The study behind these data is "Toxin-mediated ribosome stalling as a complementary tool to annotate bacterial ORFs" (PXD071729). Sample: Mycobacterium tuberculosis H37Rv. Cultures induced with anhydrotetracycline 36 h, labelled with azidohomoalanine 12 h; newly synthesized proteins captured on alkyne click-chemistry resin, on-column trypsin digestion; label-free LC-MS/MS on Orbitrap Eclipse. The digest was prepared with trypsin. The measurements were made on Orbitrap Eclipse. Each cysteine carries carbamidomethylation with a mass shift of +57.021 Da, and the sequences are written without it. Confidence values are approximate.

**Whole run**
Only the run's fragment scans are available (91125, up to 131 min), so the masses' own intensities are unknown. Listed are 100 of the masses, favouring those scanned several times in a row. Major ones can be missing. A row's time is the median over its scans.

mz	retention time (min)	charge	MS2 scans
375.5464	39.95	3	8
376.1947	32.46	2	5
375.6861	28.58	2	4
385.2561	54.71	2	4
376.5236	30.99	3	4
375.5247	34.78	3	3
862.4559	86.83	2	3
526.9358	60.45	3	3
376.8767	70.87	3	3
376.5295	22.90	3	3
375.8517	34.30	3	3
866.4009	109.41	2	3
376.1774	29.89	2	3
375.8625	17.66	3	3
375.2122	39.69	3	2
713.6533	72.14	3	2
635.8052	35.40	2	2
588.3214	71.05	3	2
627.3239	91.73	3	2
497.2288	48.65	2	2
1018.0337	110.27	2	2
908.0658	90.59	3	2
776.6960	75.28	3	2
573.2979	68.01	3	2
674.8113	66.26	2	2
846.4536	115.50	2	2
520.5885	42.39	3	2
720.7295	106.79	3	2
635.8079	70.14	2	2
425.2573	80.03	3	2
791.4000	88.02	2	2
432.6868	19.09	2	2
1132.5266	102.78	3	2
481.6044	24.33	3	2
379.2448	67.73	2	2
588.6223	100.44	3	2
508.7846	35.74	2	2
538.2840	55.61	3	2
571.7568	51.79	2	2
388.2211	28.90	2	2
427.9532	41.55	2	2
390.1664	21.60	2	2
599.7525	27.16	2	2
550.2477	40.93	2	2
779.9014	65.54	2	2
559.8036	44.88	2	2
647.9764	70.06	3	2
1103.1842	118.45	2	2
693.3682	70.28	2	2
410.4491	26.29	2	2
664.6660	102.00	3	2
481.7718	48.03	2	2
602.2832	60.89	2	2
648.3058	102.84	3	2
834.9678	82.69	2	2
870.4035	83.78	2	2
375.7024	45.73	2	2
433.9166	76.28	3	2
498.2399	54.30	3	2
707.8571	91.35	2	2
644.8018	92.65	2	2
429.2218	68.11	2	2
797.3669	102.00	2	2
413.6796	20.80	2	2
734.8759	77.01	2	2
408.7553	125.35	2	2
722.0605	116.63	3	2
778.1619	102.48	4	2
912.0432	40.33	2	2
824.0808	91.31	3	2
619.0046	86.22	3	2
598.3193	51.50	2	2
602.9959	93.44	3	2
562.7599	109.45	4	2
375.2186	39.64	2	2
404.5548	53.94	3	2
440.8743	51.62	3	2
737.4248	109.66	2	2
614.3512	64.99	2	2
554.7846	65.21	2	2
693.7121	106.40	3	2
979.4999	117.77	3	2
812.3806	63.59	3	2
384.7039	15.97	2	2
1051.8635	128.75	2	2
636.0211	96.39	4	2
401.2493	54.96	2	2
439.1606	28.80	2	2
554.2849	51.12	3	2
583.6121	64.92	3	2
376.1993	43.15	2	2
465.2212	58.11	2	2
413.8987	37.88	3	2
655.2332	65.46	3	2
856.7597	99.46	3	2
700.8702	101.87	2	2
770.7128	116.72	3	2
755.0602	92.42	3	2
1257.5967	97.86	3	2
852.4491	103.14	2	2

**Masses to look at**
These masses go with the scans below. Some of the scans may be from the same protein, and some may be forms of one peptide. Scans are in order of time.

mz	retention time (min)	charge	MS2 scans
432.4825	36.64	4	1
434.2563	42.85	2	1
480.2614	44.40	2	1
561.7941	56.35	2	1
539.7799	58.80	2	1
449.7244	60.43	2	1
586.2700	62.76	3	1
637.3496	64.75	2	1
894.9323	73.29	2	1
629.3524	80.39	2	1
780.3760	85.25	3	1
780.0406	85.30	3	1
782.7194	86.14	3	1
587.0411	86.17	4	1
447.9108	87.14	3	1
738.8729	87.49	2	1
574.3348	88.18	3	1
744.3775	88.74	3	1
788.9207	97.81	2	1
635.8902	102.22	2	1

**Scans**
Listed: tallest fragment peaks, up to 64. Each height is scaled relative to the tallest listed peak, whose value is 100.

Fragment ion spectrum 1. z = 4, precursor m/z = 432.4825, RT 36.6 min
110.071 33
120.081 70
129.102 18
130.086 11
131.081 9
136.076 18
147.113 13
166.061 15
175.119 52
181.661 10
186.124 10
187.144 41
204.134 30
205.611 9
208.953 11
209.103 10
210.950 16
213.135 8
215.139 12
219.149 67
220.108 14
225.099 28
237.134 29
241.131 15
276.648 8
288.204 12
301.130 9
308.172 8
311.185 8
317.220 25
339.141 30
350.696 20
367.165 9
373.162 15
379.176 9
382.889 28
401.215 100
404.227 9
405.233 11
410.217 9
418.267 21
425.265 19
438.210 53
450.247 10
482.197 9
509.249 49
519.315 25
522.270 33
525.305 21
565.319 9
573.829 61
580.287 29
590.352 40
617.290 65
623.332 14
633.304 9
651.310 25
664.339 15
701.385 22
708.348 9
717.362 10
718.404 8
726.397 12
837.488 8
Suggested sequence: VHASADPGRPTNVHLR - fairly high
Protein: Dephospho-CoA kinase (coaE, P9WPA3)
Peak annotations: 110.071 H immonium | 175.119 y1 | 213.135 y3(2+) | 237.134 b2 | 288.204 y2 | 308.172 b3 | 382.889 y10(3+) | 425.265 y3 | 525.305 y9(2+) | 565.319 y10-NH3(2+) | 573.829 y10(2+)
Probably mixed in: SHNVAAQATTLGK/3 at m/z 433.23, with 147.113 y1 | 204.134 y2 | 225.099 b2 | 317.220 y3 | 339.141 b3 | 418.267 y4 | 438.210 b4 | 509.249 b5 | 519.315 y5 | 580.287 b6 | 590.352 y6 | 708.348 b7

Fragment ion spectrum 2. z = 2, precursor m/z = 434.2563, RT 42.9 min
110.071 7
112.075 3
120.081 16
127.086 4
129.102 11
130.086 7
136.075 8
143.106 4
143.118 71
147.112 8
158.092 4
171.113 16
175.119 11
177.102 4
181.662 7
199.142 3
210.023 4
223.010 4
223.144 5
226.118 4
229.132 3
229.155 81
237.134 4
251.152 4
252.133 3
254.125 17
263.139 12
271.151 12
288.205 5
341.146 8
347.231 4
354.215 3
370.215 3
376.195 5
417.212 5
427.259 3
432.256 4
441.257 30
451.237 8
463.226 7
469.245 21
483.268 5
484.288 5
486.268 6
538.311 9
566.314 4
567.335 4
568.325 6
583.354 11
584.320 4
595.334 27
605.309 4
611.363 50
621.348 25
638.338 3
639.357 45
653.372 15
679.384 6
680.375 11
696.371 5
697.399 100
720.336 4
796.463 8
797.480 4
Suggested sequence: AVNRPTPL - high
Protein: Epimerase family protein Rv2216 (Rv2216, P9WGP7)
Peak annotations: 143.118 a2 | 171.113 b2 | 229.155 y2 | 271.151 int. NR | 427.259 y4 | 441.257 b4 | 538.311 b5 | 583.354 y5 | 611.363 a6 | 621.348 b6-H2O | 639.357 b6 | 679.384 y6-H2O | 680.375 y6-NH3 | 697.399 y6 | 796.463 y7

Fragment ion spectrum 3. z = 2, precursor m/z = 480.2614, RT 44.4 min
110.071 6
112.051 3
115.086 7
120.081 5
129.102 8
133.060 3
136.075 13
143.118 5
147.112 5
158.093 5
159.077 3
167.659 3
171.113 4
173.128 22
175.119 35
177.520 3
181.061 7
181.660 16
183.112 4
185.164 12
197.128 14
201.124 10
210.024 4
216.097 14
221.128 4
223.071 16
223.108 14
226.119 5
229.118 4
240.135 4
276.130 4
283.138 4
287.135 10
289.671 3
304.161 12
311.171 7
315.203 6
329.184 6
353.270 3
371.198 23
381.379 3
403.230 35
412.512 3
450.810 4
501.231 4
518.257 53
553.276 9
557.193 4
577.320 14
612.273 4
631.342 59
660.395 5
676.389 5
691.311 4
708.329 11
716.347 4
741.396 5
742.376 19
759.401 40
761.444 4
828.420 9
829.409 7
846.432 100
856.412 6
Suggested sequence: ISQIDVER - high
Protein: Small ribosomal subunit protein uS15 (rpsO, P9WH55)
Peak annotations: 158.093 y1-NH3 | 173.128 a2 | 175.119 y1 | 183.112 b2-H2O | 201.124 b2 | 216.097 int. SQ | 229.118 int. ID | 287.135 y2-NH3 | 304.161 y2 | 311.171 b3-H2O | 329.184 b3 | 371.198 y6-H2O(2+) | 403.230 y3 | 501.231 y4-NH3 | 518.257 y4 | 631.342 y5 | 741.396 y6-H2O | 742.376 y6-NH3 | 759.401 y6 | 828.420 y7-H2O | 829.409 y7-NH3 | 846.432 y7

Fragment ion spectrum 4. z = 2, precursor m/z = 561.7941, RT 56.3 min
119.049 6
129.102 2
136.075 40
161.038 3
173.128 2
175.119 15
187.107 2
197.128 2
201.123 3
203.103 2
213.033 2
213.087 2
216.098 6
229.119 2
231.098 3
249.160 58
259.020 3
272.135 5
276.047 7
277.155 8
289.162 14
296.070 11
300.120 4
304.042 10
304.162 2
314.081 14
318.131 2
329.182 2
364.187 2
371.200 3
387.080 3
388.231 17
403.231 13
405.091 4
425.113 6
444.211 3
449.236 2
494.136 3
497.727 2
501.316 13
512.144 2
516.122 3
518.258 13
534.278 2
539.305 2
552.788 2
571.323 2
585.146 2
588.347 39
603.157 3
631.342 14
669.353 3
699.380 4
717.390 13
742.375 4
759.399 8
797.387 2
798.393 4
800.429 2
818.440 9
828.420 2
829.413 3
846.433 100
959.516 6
Relative to scan 3, the neutral mass is about 163.07 Da heavier. Recurring here: that scan's y1, y2, y3, y4, y5, y6 and y7. Moved by the same mass: scan 3's b2 to 364.187 (b3 here).
Suggested sequence: YISQIDVER - high
Protein: Small ribosomal subunit protein uS15 (rpsO, P9WH55)
Peak annotations: 136.075 Y immonium | 173.128 int. IS-CO | 175.119 y1 | 201.123 int. IS | 216.098 int. SQ | 229.119 int. ID | 249.160 a2 | 277.155 b2 | 304.162 y2 | 329.182 int. ISQ | 364.187 b3 | 371.200 y6-H2O(2+) | 403.231 y3 | 444.211 int. SQID | 518.258 y4 | 552.788 precursor-H2O(2+) | 631.342 y5 | 742.375 y6-NH3 | 759.399 y6 | 828.420 y7-H2O | 829.413 y7-NH3 | 846.433 y7 | 959.516 y8

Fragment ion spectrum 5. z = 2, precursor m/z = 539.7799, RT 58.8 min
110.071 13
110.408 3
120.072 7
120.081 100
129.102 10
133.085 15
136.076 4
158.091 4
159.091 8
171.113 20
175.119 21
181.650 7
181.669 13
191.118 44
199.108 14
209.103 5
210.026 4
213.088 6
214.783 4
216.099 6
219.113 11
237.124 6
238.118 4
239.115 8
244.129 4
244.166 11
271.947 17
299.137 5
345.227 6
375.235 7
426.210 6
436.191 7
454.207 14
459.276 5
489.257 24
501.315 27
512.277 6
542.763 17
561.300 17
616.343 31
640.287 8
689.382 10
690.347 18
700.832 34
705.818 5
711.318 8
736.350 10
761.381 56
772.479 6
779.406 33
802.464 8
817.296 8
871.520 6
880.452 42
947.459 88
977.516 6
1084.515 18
Suggested sequence: TPTYDGVLGR - high
Protein: Probable peptidase (Rv0457c, O07178)
Peak annotations: 136.076 Y immonium | 158.091 y1-NH3 | 171.113 a2 | 175.119 y1 | 199.108 b2 | 345.227 y3 | 489.257 y9(2+) | 501.315 y5 | 616.343 y6 | 779.406 y7 | 880.452 y8 | 977.516 y9
Probably mixed in: FASGATHWAEGETVR/3 at m/z 540.26, with 219.113 b2 | 375.235 y3 | 561.300 y5 | 690.347 y6 | 761.381 y7 | 947.459 y8 | 1084.515 y9

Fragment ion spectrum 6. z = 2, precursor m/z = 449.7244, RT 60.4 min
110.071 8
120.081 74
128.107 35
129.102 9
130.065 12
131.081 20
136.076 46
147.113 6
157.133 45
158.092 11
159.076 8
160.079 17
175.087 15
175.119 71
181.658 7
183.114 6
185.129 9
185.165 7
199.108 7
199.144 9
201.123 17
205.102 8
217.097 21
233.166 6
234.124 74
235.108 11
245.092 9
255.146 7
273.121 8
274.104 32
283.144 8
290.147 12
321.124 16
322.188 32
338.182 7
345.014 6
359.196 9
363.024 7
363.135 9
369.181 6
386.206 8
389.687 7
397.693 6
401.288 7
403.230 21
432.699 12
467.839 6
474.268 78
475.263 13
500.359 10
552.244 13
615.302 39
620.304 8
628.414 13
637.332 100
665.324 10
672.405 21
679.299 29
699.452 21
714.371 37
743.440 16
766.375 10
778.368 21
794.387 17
Suggested sequence: NFYALDR - high
Protein: Ribosomal silencing factor RsfS (rsfS, O86327)
Peak annotations: 120.081 F immonium | 136.076 Y immonium | 157.133 int. AL-CO | 158.092 y1-NH3 | 175.119 y1 | 185.129 int. AL | 234.124 a2 | 235.108 int. YA | 245.092 b2-NH3 | 273.121 y2-NH3 | 290.147 y2 | 386.206 y3-NH3 | 403.230 y3 | 474.268 y4 | 620.304 y5-NH3 | 637.332 y5
Probably mixed in: TPAQVLLR/2 at m/z 449.28, with 199.108 b2 | 401.288 y3 | 500.359 y4 | 628.414 y5 | 699.452 y6

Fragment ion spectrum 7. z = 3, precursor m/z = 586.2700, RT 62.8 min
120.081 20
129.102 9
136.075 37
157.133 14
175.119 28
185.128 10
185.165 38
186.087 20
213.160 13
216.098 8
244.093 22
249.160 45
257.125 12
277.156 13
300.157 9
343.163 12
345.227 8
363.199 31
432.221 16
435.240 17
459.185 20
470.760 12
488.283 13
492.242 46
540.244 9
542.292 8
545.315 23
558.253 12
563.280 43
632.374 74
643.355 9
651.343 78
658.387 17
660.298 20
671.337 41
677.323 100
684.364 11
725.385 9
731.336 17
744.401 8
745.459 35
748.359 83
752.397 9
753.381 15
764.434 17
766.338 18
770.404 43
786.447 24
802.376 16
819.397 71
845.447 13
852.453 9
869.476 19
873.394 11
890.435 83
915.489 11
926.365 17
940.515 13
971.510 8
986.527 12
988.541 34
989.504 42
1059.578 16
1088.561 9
Suggested sequence: NKPTTAAFCDAEFER - fairly high
Protein: Probable peptidase (Rv0457c, O07178)
Peak annotations: 120.081 F immonium | 175.119 y1 | 542.292 b5 | 684.364 b7 | 766.338 y6 | 926.365 y7
Probably mixed in: LVSQNEVVAAANAESTR/3 at m/z 586.97, with 213.160 b2 | 363.199 y3 | 492.242 y4 | 563.280 y5 | 671.337 b6 | 677.323 y6 | 748.359 y7 | 770.404 b7 | 819.397 y8 | 869.476 b8 | 890.435 y9 | 989.504 y10 | 1088.561 y11

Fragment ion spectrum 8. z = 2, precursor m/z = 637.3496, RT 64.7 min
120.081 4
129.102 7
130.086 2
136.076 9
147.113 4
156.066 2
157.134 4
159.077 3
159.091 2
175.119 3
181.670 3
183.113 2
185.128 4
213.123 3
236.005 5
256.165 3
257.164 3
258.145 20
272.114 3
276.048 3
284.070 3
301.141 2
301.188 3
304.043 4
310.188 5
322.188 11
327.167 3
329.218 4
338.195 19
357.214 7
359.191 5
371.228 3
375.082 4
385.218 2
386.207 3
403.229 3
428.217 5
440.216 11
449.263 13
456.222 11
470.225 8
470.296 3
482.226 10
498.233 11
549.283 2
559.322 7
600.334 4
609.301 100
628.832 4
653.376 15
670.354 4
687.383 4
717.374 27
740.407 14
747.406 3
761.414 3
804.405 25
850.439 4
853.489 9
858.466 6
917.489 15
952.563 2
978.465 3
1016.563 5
Suggested sequence: TGVVLSPAGGM[Oxidation]LR - high
Protein: Epimerase family protein Rv2216 (Rv2216, P9WGP7)
Peak annotations: 159.077 b2 | 175.119 y1 | 258.145 b3 | 329.218 a4 | 357.214 b4 | 359.191 y7(2+) | 470.296 b5 | 549.283 y5 | 653.376 y7-CH4SO | 717.374 y7 | 740.407 y8-CH4SO | 804.405 y8 | 853.489 y9-CH4SO | 917.489 y9 | 952.563 y10-CH4SO | 1016.563 y10
Probably mixed in: LAAAWGGSGSEAYQGVQQK/3 at m/z 636.65, with 147.113 y1 | 185.128 b2 | 256.165 b3 | 403.229 y3 | 559.322 y5 | 687.383 y6 | 850.439 y7

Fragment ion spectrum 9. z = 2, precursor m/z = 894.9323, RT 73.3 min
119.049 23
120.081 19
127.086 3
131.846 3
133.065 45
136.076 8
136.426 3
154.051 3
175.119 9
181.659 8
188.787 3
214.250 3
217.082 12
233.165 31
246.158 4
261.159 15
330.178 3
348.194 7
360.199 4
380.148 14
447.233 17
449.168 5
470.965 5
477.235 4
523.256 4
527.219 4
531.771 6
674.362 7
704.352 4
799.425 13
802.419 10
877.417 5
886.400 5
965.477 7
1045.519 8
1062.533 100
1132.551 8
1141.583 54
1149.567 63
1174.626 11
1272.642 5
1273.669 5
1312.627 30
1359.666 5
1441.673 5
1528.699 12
Suggested sequence: FISEYSPYQNISANR - high
Protein: Probable peptidase (Rv0457c, O07178)
Peak annotations: 120.081 F immonium | 136.076 Y immonium | 175.119 y1 | 217.082 int. SE | 233.165 a2 | 261.159 b2 | 330.178 b3-H2O | 348.194 b3 | 360.199 y3 | 380.148 int. SEY | 447.233 y4 | 477.235 b4 | 523.256 y9-NH3(2+) | 531.771 y9(2+) | 674.362 y6 | 802.419 y7 | 965.477 y8 | 1062.533 y9 | 1149.567 y10 | 1312.627 y11 | 1441.673 y12 | 1528.699 y13

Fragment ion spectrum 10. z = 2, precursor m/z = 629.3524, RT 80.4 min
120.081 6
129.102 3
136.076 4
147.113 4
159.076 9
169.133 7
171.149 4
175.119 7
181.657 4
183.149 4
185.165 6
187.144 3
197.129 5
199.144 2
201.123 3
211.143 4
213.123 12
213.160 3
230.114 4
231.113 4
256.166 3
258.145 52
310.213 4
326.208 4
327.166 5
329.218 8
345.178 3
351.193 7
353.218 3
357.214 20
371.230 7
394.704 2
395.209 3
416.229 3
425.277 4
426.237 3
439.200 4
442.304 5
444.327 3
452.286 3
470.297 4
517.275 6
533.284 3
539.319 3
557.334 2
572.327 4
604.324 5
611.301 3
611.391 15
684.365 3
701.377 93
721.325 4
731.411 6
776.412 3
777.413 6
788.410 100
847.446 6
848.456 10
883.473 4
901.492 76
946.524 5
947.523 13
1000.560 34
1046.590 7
Against scan 8, the neutral mass is about 15.99 Da lighter. The peaks in common include that scan's b2, b3, b4, b5 and y1. Shifted by that mass, divided by the ion's charge: that scan's y5 to 533.284, y7 to 701.377, y7(2+) to 351.193, y8 to 788.410, y9 to 901.492.
Suggested sequence: TGVVLSPAGGMLR - high
Protein: Epimerase family protein Rv2216 (Rv2216, P9WGP7)
Peak annotations: 159.076 b2 | 171.149 int. VV-CO | 175.119 y1 | 185.165 int. VL-CO | 199.144 int. VV | 201.123 int. LS | 213.160 int. VL | 256.166 int. GVV | 258.145 b3 | 329.218 a4 | 351.193 y7(2+) | 357.214 b4 | 394.704 y8(2+) | 442.304 a5 | 452.286 b5-H2O | 470.297 b5 | 533.284 y5 | 539.319 b6-H2O | 557.334 b6 | 604.324 y6 | 701.377 y7 | 788.410 y8 | 901.492 y9 | 1000.560 y10
Probably mixed in: LPVVASVTNLDK/2 at m/z 628.37, with 147.113 y1 | 211.143 b2 | 310.213 b3 | 776.412 y7 | 847.446 y8 | 946.524 y9

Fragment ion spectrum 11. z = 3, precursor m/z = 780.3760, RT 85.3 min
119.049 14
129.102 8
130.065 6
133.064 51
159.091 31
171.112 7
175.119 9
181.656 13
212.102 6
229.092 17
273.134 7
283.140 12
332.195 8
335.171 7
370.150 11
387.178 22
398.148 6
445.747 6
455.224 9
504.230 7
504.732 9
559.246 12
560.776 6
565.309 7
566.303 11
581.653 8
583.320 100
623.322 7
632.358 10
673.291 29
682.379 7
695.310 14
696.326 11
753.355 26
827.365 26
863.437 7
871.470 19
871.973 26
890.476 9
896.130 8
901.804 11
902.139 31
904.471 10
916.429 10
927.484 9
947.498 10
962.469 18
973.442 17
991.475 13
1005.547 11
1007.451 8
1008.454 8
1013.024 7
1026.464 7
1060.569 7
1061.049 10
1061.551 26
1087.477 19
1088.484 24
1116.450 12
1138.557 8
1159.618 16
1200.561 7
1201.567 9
Suggested sequence: RTDADNPGPTLLNGYGGFETSR selected as M+1 - fairly high
Protein: Probable peptidase (Rv0457c, O07178)
Peak annotations: 175.119 y1 | 504.230 b10-H2O(2+) | 504.732 b10-NH3(2+) | 559.246 b5 | 560.776 b11-H2O(2+) | 673.291 b6 | 696.326 y6 | 753.355 y7 | 827.365 b8 | 916.429 y8 | 973.442 y9 | 1007.451 b10-H2O | 1008.454 b10-NH3 | 1087.477 y10 | 1088.484 y10 isotope | 1138.557 b11 | 1200.561 y11 | 1201.567 y11 isotope

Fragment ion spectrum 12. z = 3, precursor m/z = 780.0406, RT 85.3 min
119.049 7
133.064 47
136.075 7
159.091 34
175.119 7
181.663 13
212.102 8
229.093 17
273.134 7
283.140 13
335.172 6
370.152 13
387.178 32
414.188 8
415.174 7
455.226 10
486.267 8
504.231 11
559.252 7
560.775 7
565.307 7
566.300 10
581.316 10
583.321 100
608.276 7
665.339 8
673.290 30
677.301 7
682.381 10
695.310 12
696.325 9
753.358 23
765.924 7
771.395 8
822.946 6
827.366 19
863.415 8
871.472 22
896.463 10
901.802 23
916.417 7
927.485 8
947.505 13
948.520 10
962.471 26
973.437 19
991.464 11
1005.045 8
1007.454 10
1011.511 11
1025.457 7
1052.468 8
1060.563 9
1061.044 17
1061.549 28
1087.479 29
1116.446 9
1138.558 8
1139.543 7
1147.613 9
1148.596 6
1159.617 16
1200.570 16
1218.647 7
Suggested sequence: RTDADNPGPTLLNGYGGFETSR - high
Protein: Probable peptidase (Rv0457c, O07178)
Peak annotations: 136.075 Y immonium | 175.119 y1 | 414.188 b8(2+) | 504.231 b10-H2O(2+) | 559.252 b5 | 560.775 b11-H2O(2+) | 673.290 b6 | 696.325 y6 | 753.358 y7 | 827.366 b8 | 916.417 y8 | 973.437 y9 | 1007.454 b10-H2O | 1025.457 b10 | 1087.479 y10 | 1138.558 b11 | 1200.570 y11
Probably mixed in: GGNWPSQTGHSPAVPNALQASLGHAVPPAGNK/4 at m/z 780.15, with 229.093 b3 | 415.174 b4 | 486.267 y5 | 583.321 y6 | 947.505 y10

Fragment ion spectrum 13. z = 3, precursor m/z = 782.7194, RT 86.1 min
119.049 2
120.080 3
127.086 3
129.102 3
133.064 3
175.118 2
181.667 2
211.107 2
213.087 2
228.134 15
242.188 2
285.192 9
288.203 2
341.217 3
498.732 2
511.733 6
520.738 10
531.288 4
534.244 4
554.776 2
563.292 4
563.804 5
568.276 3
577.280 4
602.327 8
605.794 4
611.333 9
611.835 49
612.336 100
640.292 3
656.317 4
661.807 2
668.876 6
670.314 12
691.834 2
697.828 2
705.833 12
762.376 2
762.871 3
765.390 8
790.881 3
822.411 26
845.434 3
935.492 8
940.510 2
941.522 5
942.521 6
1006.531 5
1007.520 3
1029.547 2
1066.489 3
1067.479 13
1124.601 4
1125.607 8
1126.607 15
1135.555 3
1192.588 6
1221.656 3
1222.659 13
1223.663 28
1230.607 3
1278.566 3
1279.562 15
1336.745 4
Suggested sequence: AGFQFHHNTIGEALGYATTRPG selected as M+1 - fairly high
Protein: Epimerase family protein Rv2216 (Rv2216, P9WGP7)
Peak annotations: 120.080 F immonium | 511.733 b9-H2O(2+) | 520.738 b9(2+) | 531.288 y5 | 568.276 b10-H2O(2+) | 577.280 b10(2+) | 602.327 y6 | 605.794 b11(2+) | 661.807 b12-NH3(2+) | 670.314 b12(2+) | 705.833 b13(2+) | 762.376 b14(2+) | 762.871 b14(2+) isotope | 765.390 y7 | 790.881 b15(2+) | 822.411 y8 | 935.492 y9 | 1006.531 y10 | 1192.588 y12

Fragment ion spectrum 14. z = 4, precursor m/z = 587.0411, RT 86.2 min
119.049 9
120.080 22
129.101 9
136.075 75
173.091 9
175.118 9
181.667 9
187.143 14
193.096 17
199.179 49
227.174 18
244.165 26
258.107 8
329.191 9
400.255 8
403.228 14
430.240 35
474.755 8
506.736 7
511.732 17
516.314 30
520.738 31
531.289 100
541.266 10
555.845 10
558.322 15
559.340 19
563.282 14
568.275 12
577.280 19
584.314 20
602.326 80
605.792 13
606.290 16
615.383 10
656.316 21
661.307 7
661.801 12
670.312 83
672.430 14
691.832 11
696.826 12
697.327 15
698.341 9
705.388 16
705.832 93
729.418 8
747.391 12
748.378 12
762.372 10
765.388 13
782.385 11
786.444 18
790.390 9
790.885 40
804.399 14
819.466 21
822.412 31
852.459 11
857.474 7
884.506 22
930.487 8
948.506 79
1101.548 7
Suggested sequence: AGFQFHHNTIGEALGYATTRPG - high
Protein: Epimerase family protein Rv2216 (Rv2216, P9WGP7)
Peak annotations: 120.080 F immonium | 136.075 Y immonium | 173.091 y2 | 258.107 int. GEA | 329.191 y3 | 430.240 y4 | 511.732 b9-H2O(2+) | 520.738 b9(2+) | 531.289 y5 | 568.275 b10-H2O(2+) | 577.280 b10(2+) | 584.314 y6-H2O | 602.326 y6 | 605.792 b11(2+) | 606.290 b11(2+) isotope | 661.307 b12-H2O(2+) | 661.801 b12-NH3(2+) | 670.312 b12(2+) | 696.826 b13-H2O(2+) | 697.327 b13-H2O(2+) isotope | 705.832 b13(2+) | 762.372 b14(2+) | 765.388 y7 | 782.385 precursor(3+) | 790.885 b15(2+) | 804.399 y8-H2O | 822.412 y8
Probably mixed in: TLGTDAVDEAGNVIVER/3 at m/z 586.97, with 175.118 y1 | 403.228 y3 | 516.314 y4 | 615.383 y5 | 786.444 y7 | 1101.548 y10

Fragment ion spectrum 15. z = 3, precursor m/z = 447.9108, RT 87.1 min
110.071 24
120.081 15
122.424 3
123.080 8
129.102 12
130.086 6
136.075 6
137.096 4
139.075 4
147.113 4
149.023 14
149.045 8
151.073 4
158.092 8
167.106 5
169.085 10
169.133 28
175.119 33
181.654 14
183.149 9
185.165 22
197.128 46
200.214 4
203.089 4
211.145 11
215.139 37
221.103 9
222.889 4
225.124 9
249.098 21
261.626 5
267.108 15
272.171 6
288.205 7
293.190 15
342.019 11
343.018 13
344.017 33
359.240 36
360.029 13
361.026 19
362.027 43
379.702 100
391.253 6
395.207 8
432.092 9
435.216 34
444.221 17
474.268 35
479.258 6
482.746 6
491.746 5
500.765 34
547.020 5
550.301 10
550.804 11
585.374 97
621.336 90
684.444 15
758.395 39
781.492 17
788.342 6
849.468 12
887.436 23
Suggested sequence: ELVLEHFDAIR - high
Protein: dTDP-4-amino-4,6-dideoxyglucose formyltransferase (Rv3404c, P9WKZ3)
Peak annotations: 110.071 H immonium | 120.081 F immonium | 158.092 y1-NH3 | 175.119 y1 | 215.139 a2 | 225.124 b2-H2O | 249.098 int. EH-H2O | 267.108 int. EH | 288.205 y2 | 359.240 y3 | 379.702 y6(2+) | 435.216 y7-H2O(2+) | 444.221 y7(2+) | 474.268 y4 | 479.258 int. VLEH | 500.765 y8(2+) | 550.301 y9(2+) | 550.804 y9(2+) isotope | 621.336 y5 | 758.395 y6 | 887.436 y7

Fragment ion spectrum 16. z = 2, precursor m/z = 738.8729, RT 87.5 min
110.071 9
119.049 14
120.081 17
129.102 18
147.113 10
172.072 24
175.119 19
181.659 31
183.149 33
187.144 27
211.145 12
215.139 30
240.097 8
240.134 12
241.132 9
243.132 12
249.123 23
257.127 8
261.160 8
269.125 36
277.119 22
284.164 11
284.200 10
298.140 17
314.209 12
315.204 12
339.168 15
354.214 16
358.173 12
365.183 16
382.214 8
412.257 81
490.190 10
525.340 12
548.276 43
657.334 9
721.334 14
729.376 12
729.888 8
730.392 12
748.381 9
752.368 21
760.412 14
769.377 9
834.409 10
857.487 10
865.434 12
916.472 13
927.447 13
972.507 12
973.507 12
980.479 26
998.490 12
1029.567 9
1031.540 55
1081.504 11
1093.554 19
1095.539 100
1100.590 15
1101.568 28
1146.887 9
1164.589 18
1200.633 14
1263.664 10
Suggested sequence: EFVEDGFQLPPAK - high
Protein: Probable peptidase (Rv0457c, O07178)
Peak annotations: 120.081 F immonium | 129.102 y1-H2O | 147.113 y1 | 249.123 a2 | 277.119 b2 | 315.204 y3 | 358.173 b3-H2O | 412.257 y4 | 525.340 y5 | 857.487 y8 | 972.507 y9 | 973.507 y9 isotope | 1101.568 y10 | 1200.633 y11

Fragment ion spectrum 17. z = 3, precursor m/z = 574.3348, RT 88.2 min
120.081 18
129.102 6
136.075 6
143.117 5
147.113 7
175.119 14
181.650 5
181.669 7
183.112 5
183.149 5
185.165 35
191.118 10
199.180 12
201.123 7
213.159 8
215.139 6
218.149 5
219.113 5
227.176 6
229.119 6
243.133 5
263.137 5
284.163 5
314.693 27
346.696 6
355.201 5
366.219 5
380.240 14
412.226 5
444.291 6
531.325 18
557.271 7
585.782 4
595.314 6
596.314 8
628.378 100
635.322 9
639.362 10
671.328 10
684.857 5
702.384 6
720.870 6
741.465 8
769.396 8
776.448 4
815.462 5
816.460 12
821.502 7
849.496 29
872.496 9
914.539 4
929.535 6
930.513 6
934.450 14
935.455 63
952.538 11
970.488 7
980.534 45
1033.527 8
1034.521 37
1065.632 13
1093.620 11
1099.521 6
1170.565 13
Suggested sequence: AVNRPTPLMLPSVAVR - fairly high
Protein: Epimerase family protein Rv2216 (Rv2216, P9WGP7)
Peak annotations: 143.117 a2 | 175.119 y1 | 284.163 int. PSV | 314.693 y6(2+) | 355.201 int. PSVA | 444.291 y4 | 531.325 y5 | 628.378 y6 | 639.362 b6 | 741.465 y7 | 821.502 a8 | 849.496 b8 | 872.496 y8 | 952.538 a9 | 980.534 b9 | 1065.632 a10 | 1093.620 b10

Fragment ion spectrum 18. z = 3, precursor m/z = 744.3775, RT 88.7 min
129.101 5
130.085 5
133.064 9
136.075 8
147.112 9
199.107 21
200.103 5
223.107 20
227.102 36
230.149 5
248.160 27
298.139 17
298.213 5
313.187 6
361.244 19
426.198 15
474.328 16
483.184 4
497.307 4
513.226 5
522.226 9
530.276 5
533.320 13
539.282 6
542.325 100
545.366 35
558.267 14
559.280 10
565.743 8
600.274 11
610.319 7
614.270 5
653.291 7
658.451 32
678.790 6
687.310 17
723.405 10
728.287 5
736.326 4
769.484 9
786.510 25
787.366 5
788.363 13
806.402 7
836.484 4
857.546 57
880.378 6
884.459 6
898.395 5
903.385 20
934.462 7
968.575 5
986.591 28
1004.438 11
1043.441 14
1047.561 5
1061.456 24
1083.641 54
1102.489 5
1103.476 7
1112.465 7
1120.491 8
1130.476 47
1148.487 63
Suggested sequence: SYGLHETDTGSPEAQIALLTK - high
Protein: Small ribosomal subunit protein uS15 (rpsO, P9WH55)
Peak annotations: 129.101 y1-H2O | 130.085 y1-NH3 | 136.075 Y immonium | 147.112 y1 | 199.107 int. PE-CO | 200.103 int. AQ | 223.107 a2 | 227.102 int. PE | 230.149 y2-H2O | 248.160 y2 | 298.139 int. PEA | 298.213 int. IAL | 313.187 int. AQI | 361.244 y3 | 426.198 int. PEAQ | 474.328 y4 | 483.184 int. HETD | 522.226 b10-H2O(2+) | 530.276 a5 | 533.320 y10-H2O(2+) | 539.282 int. PEAQI | 542.325 y10(2+) | 545.366 y5 | 558.267 b5 | 565.743 b11-H2O(2+) | 610.319 int. PEAQIA | 614.270 b12-H2O(2+) | 658.451 y6 | 678.790 b13-H2O(2+) | 687.310 b6 | 769.484 y7-NH3 | 786.510 y7 | 788.363 b7 | 857.546 y8 | 903.385 b8 | 968.575 y9-H2O | 986.591 y9 | 1004.438 b9 | 1043.441 b10-H2O | 1061.456 b10 | 1083.641 y10 | 1120.491 a11 | 1130.476 b11-H2O | 1148.487 b11

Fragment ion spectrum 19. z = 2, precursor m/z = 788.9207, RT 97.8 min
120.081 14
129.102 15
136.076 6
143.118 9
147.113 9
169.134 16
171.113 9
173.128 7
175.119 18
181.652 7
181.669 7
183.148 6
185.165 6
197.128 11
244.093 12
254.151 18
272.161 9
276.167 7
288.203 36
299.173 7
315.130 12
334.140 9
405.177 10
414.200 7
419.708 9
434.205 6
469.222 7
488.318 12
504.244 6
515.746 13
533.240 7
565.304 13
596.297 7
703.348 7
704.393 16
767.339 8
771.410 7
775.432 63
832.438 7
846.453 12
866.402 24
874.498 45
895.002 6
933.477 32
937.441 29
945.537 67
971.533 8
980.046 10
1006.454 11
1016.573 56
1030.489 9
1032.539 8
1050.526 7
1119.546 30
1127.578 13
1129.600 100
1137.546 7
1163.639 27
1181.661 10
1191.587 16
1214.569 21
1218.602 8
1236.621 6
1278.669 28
Suggested sequence: VAQDFAAVATDLVTR - high
Protein: Probable peptidase (Rv0457c, O07178)
Peak annotations: 120.081 F immonium | 143.118 a2 | 171.113 b2 | 175.119 y1 | 254.151 int. VAT-H2O | 272.161 int. VAT | 276.167 y2 | 299.173 b3 | 315.130 int. AQD | 334.140 int. DFA | 405.177 int. DFAA | 414.200 b4 | 488.318 y4 | 703.348 b7 | 704.393 y6 | 775.432 y7 | 874.498 y8 | 945.537 y9 | 1016.573 y10 | 1163.639 y11 | 1278.669 y12
Probably mixed in: LQTHGDDVALSVPVSGTWVDIR/3 at m/z 789.08, with 288.203 y2 | 846.453 y7 | 866.402 b8 | 933.477 y8 | 937.441 b9 | 1050.526 b10 | 1129.600 y10 | 1236.621 b12

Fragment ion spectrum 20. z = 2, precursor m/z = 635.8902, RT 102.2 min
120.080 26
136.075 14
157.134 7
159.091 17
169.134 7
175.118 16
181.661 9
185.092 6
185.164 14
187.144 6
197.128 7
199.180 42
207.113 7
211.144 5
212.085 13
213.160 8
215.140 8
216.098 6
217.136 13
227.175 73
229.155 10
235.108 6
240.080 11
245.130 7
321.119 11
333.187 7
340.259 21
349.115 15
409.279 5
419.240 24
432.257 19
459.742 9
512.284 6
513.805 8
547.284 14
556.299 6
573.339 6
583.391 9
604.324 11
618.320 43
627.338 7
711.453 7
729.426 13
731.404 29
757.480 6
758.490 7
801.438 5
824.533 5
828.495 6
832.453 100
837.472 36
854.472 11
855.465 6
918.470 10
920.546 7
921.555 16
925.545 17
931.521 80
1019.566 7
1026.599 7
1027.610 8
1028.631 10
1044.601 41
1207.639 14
Suggested sequence: LLIVTLADVASR - high
Protein: Probable peptidase (Rv0457c, O07178)
Peak annotations: 175.118 y1 | 185.164 int. IV-CO | 187.144 int. TL-CO | 197.128 int. TL-H2O | 199.180 a2 | 213.160 int. IV | 215.140 int. TL | 227.175 b2 | 333.187 y3 | 340.259 b3 | 432.257 y4 | 513.805 y10-H2O(2+) | 547.284 y5 | 618.320 y6 | 731.404 y7 | 832.453 y8 | 931.521 y9 | 1026.599 y10-H2O | 1027.610 y10-H2O isotope | 1044.601 y10
Probably mixed in: FSTNTFPSWPLAHPFR/3 at m/z 635.65, with 235.108 b2 | 419.240 y3 | 556.299 y4 | 627.338 y5 | 837.472 y7 | 1207.639 y10

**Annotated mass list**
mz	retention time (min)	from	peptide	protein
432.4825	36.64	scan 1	VHASADPGRPTNVHLR	coaE
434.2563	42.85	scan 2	AVNRPTPL	Rv2216
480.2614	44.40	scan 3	ISQIDVER	rpsO
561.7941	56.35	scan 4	YISQIDVER	rpsO
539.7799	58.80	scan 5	TPTYDGVLGR	Probable peptidase (O07178)
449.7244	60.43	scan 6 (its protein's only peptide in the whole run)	NFYALDR	rsfS (rests on one peptide)
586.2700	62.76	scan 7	NKPTTAAFCDAEFER	Probable peptidase (O07178)
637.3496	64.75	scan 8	TGVVLSPAGGM[Oxidation]LR	Rv2216
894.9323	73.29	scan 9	FISEYSPYQNISANR	Probable peptidase (O07178)
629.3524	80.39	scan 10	TGVVLSPAGGMLR	Rv2216
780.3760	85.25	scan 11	RTDADNPGPTLLNGYGGFETSR selected as M+1	Probable peptidase (O07178)
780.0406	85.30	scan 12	RTDADNPGPTLLNGYGGFETSR	Probable peptidase (O07178)
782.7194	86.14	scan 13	AGFQFHHNTIGEALGYATTRPG selected as M+1	Rv2216
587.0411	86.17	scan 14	AGFQFHHNTIGEALGYATTRPG	Rv2216
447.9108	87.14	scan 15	ELVLEHFDAIR	Rv3404c
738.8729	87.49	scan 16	EFVEDGFQLPPAK	Probable peptidase (O07178)
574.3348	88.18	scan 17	AVNRPTPLMLPSVAVR	Rv2216
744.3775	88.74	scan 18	SYGLHETDTGSPEAQIALLTK	rpsO
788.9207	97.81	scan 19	VAQDFAAVATDLVTR	Probable peptidase (O07178)
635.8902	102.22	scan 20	LLIVTLADVASR	Probable peptidase (O07178)

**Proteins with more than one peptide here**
- Scans 2, 8, 10, 13, 14 and 17: 4 peptides of Epimerase family protein Rv2216 (Rv2216, P9WGP7). These scans cover residues 162-174, 240-255 and 280-301 of its 301 residues.
- Scans 3, 4 and 18: 3 peptides of Small ribosomal subunit protein uS15 (rpsO, P9WH55). These scans cover residues 14-34 and 69-77 of its 89 residues.
- Scans 5, 7, 9, 11, 12, 16, 19 and 20: 7 peptides of Probable peptidase (Rv0457c, O07178). These scans cover residues 32-46, 155-167, 332-343, 437-468, 504-518 and 588-602 of its 673 residues.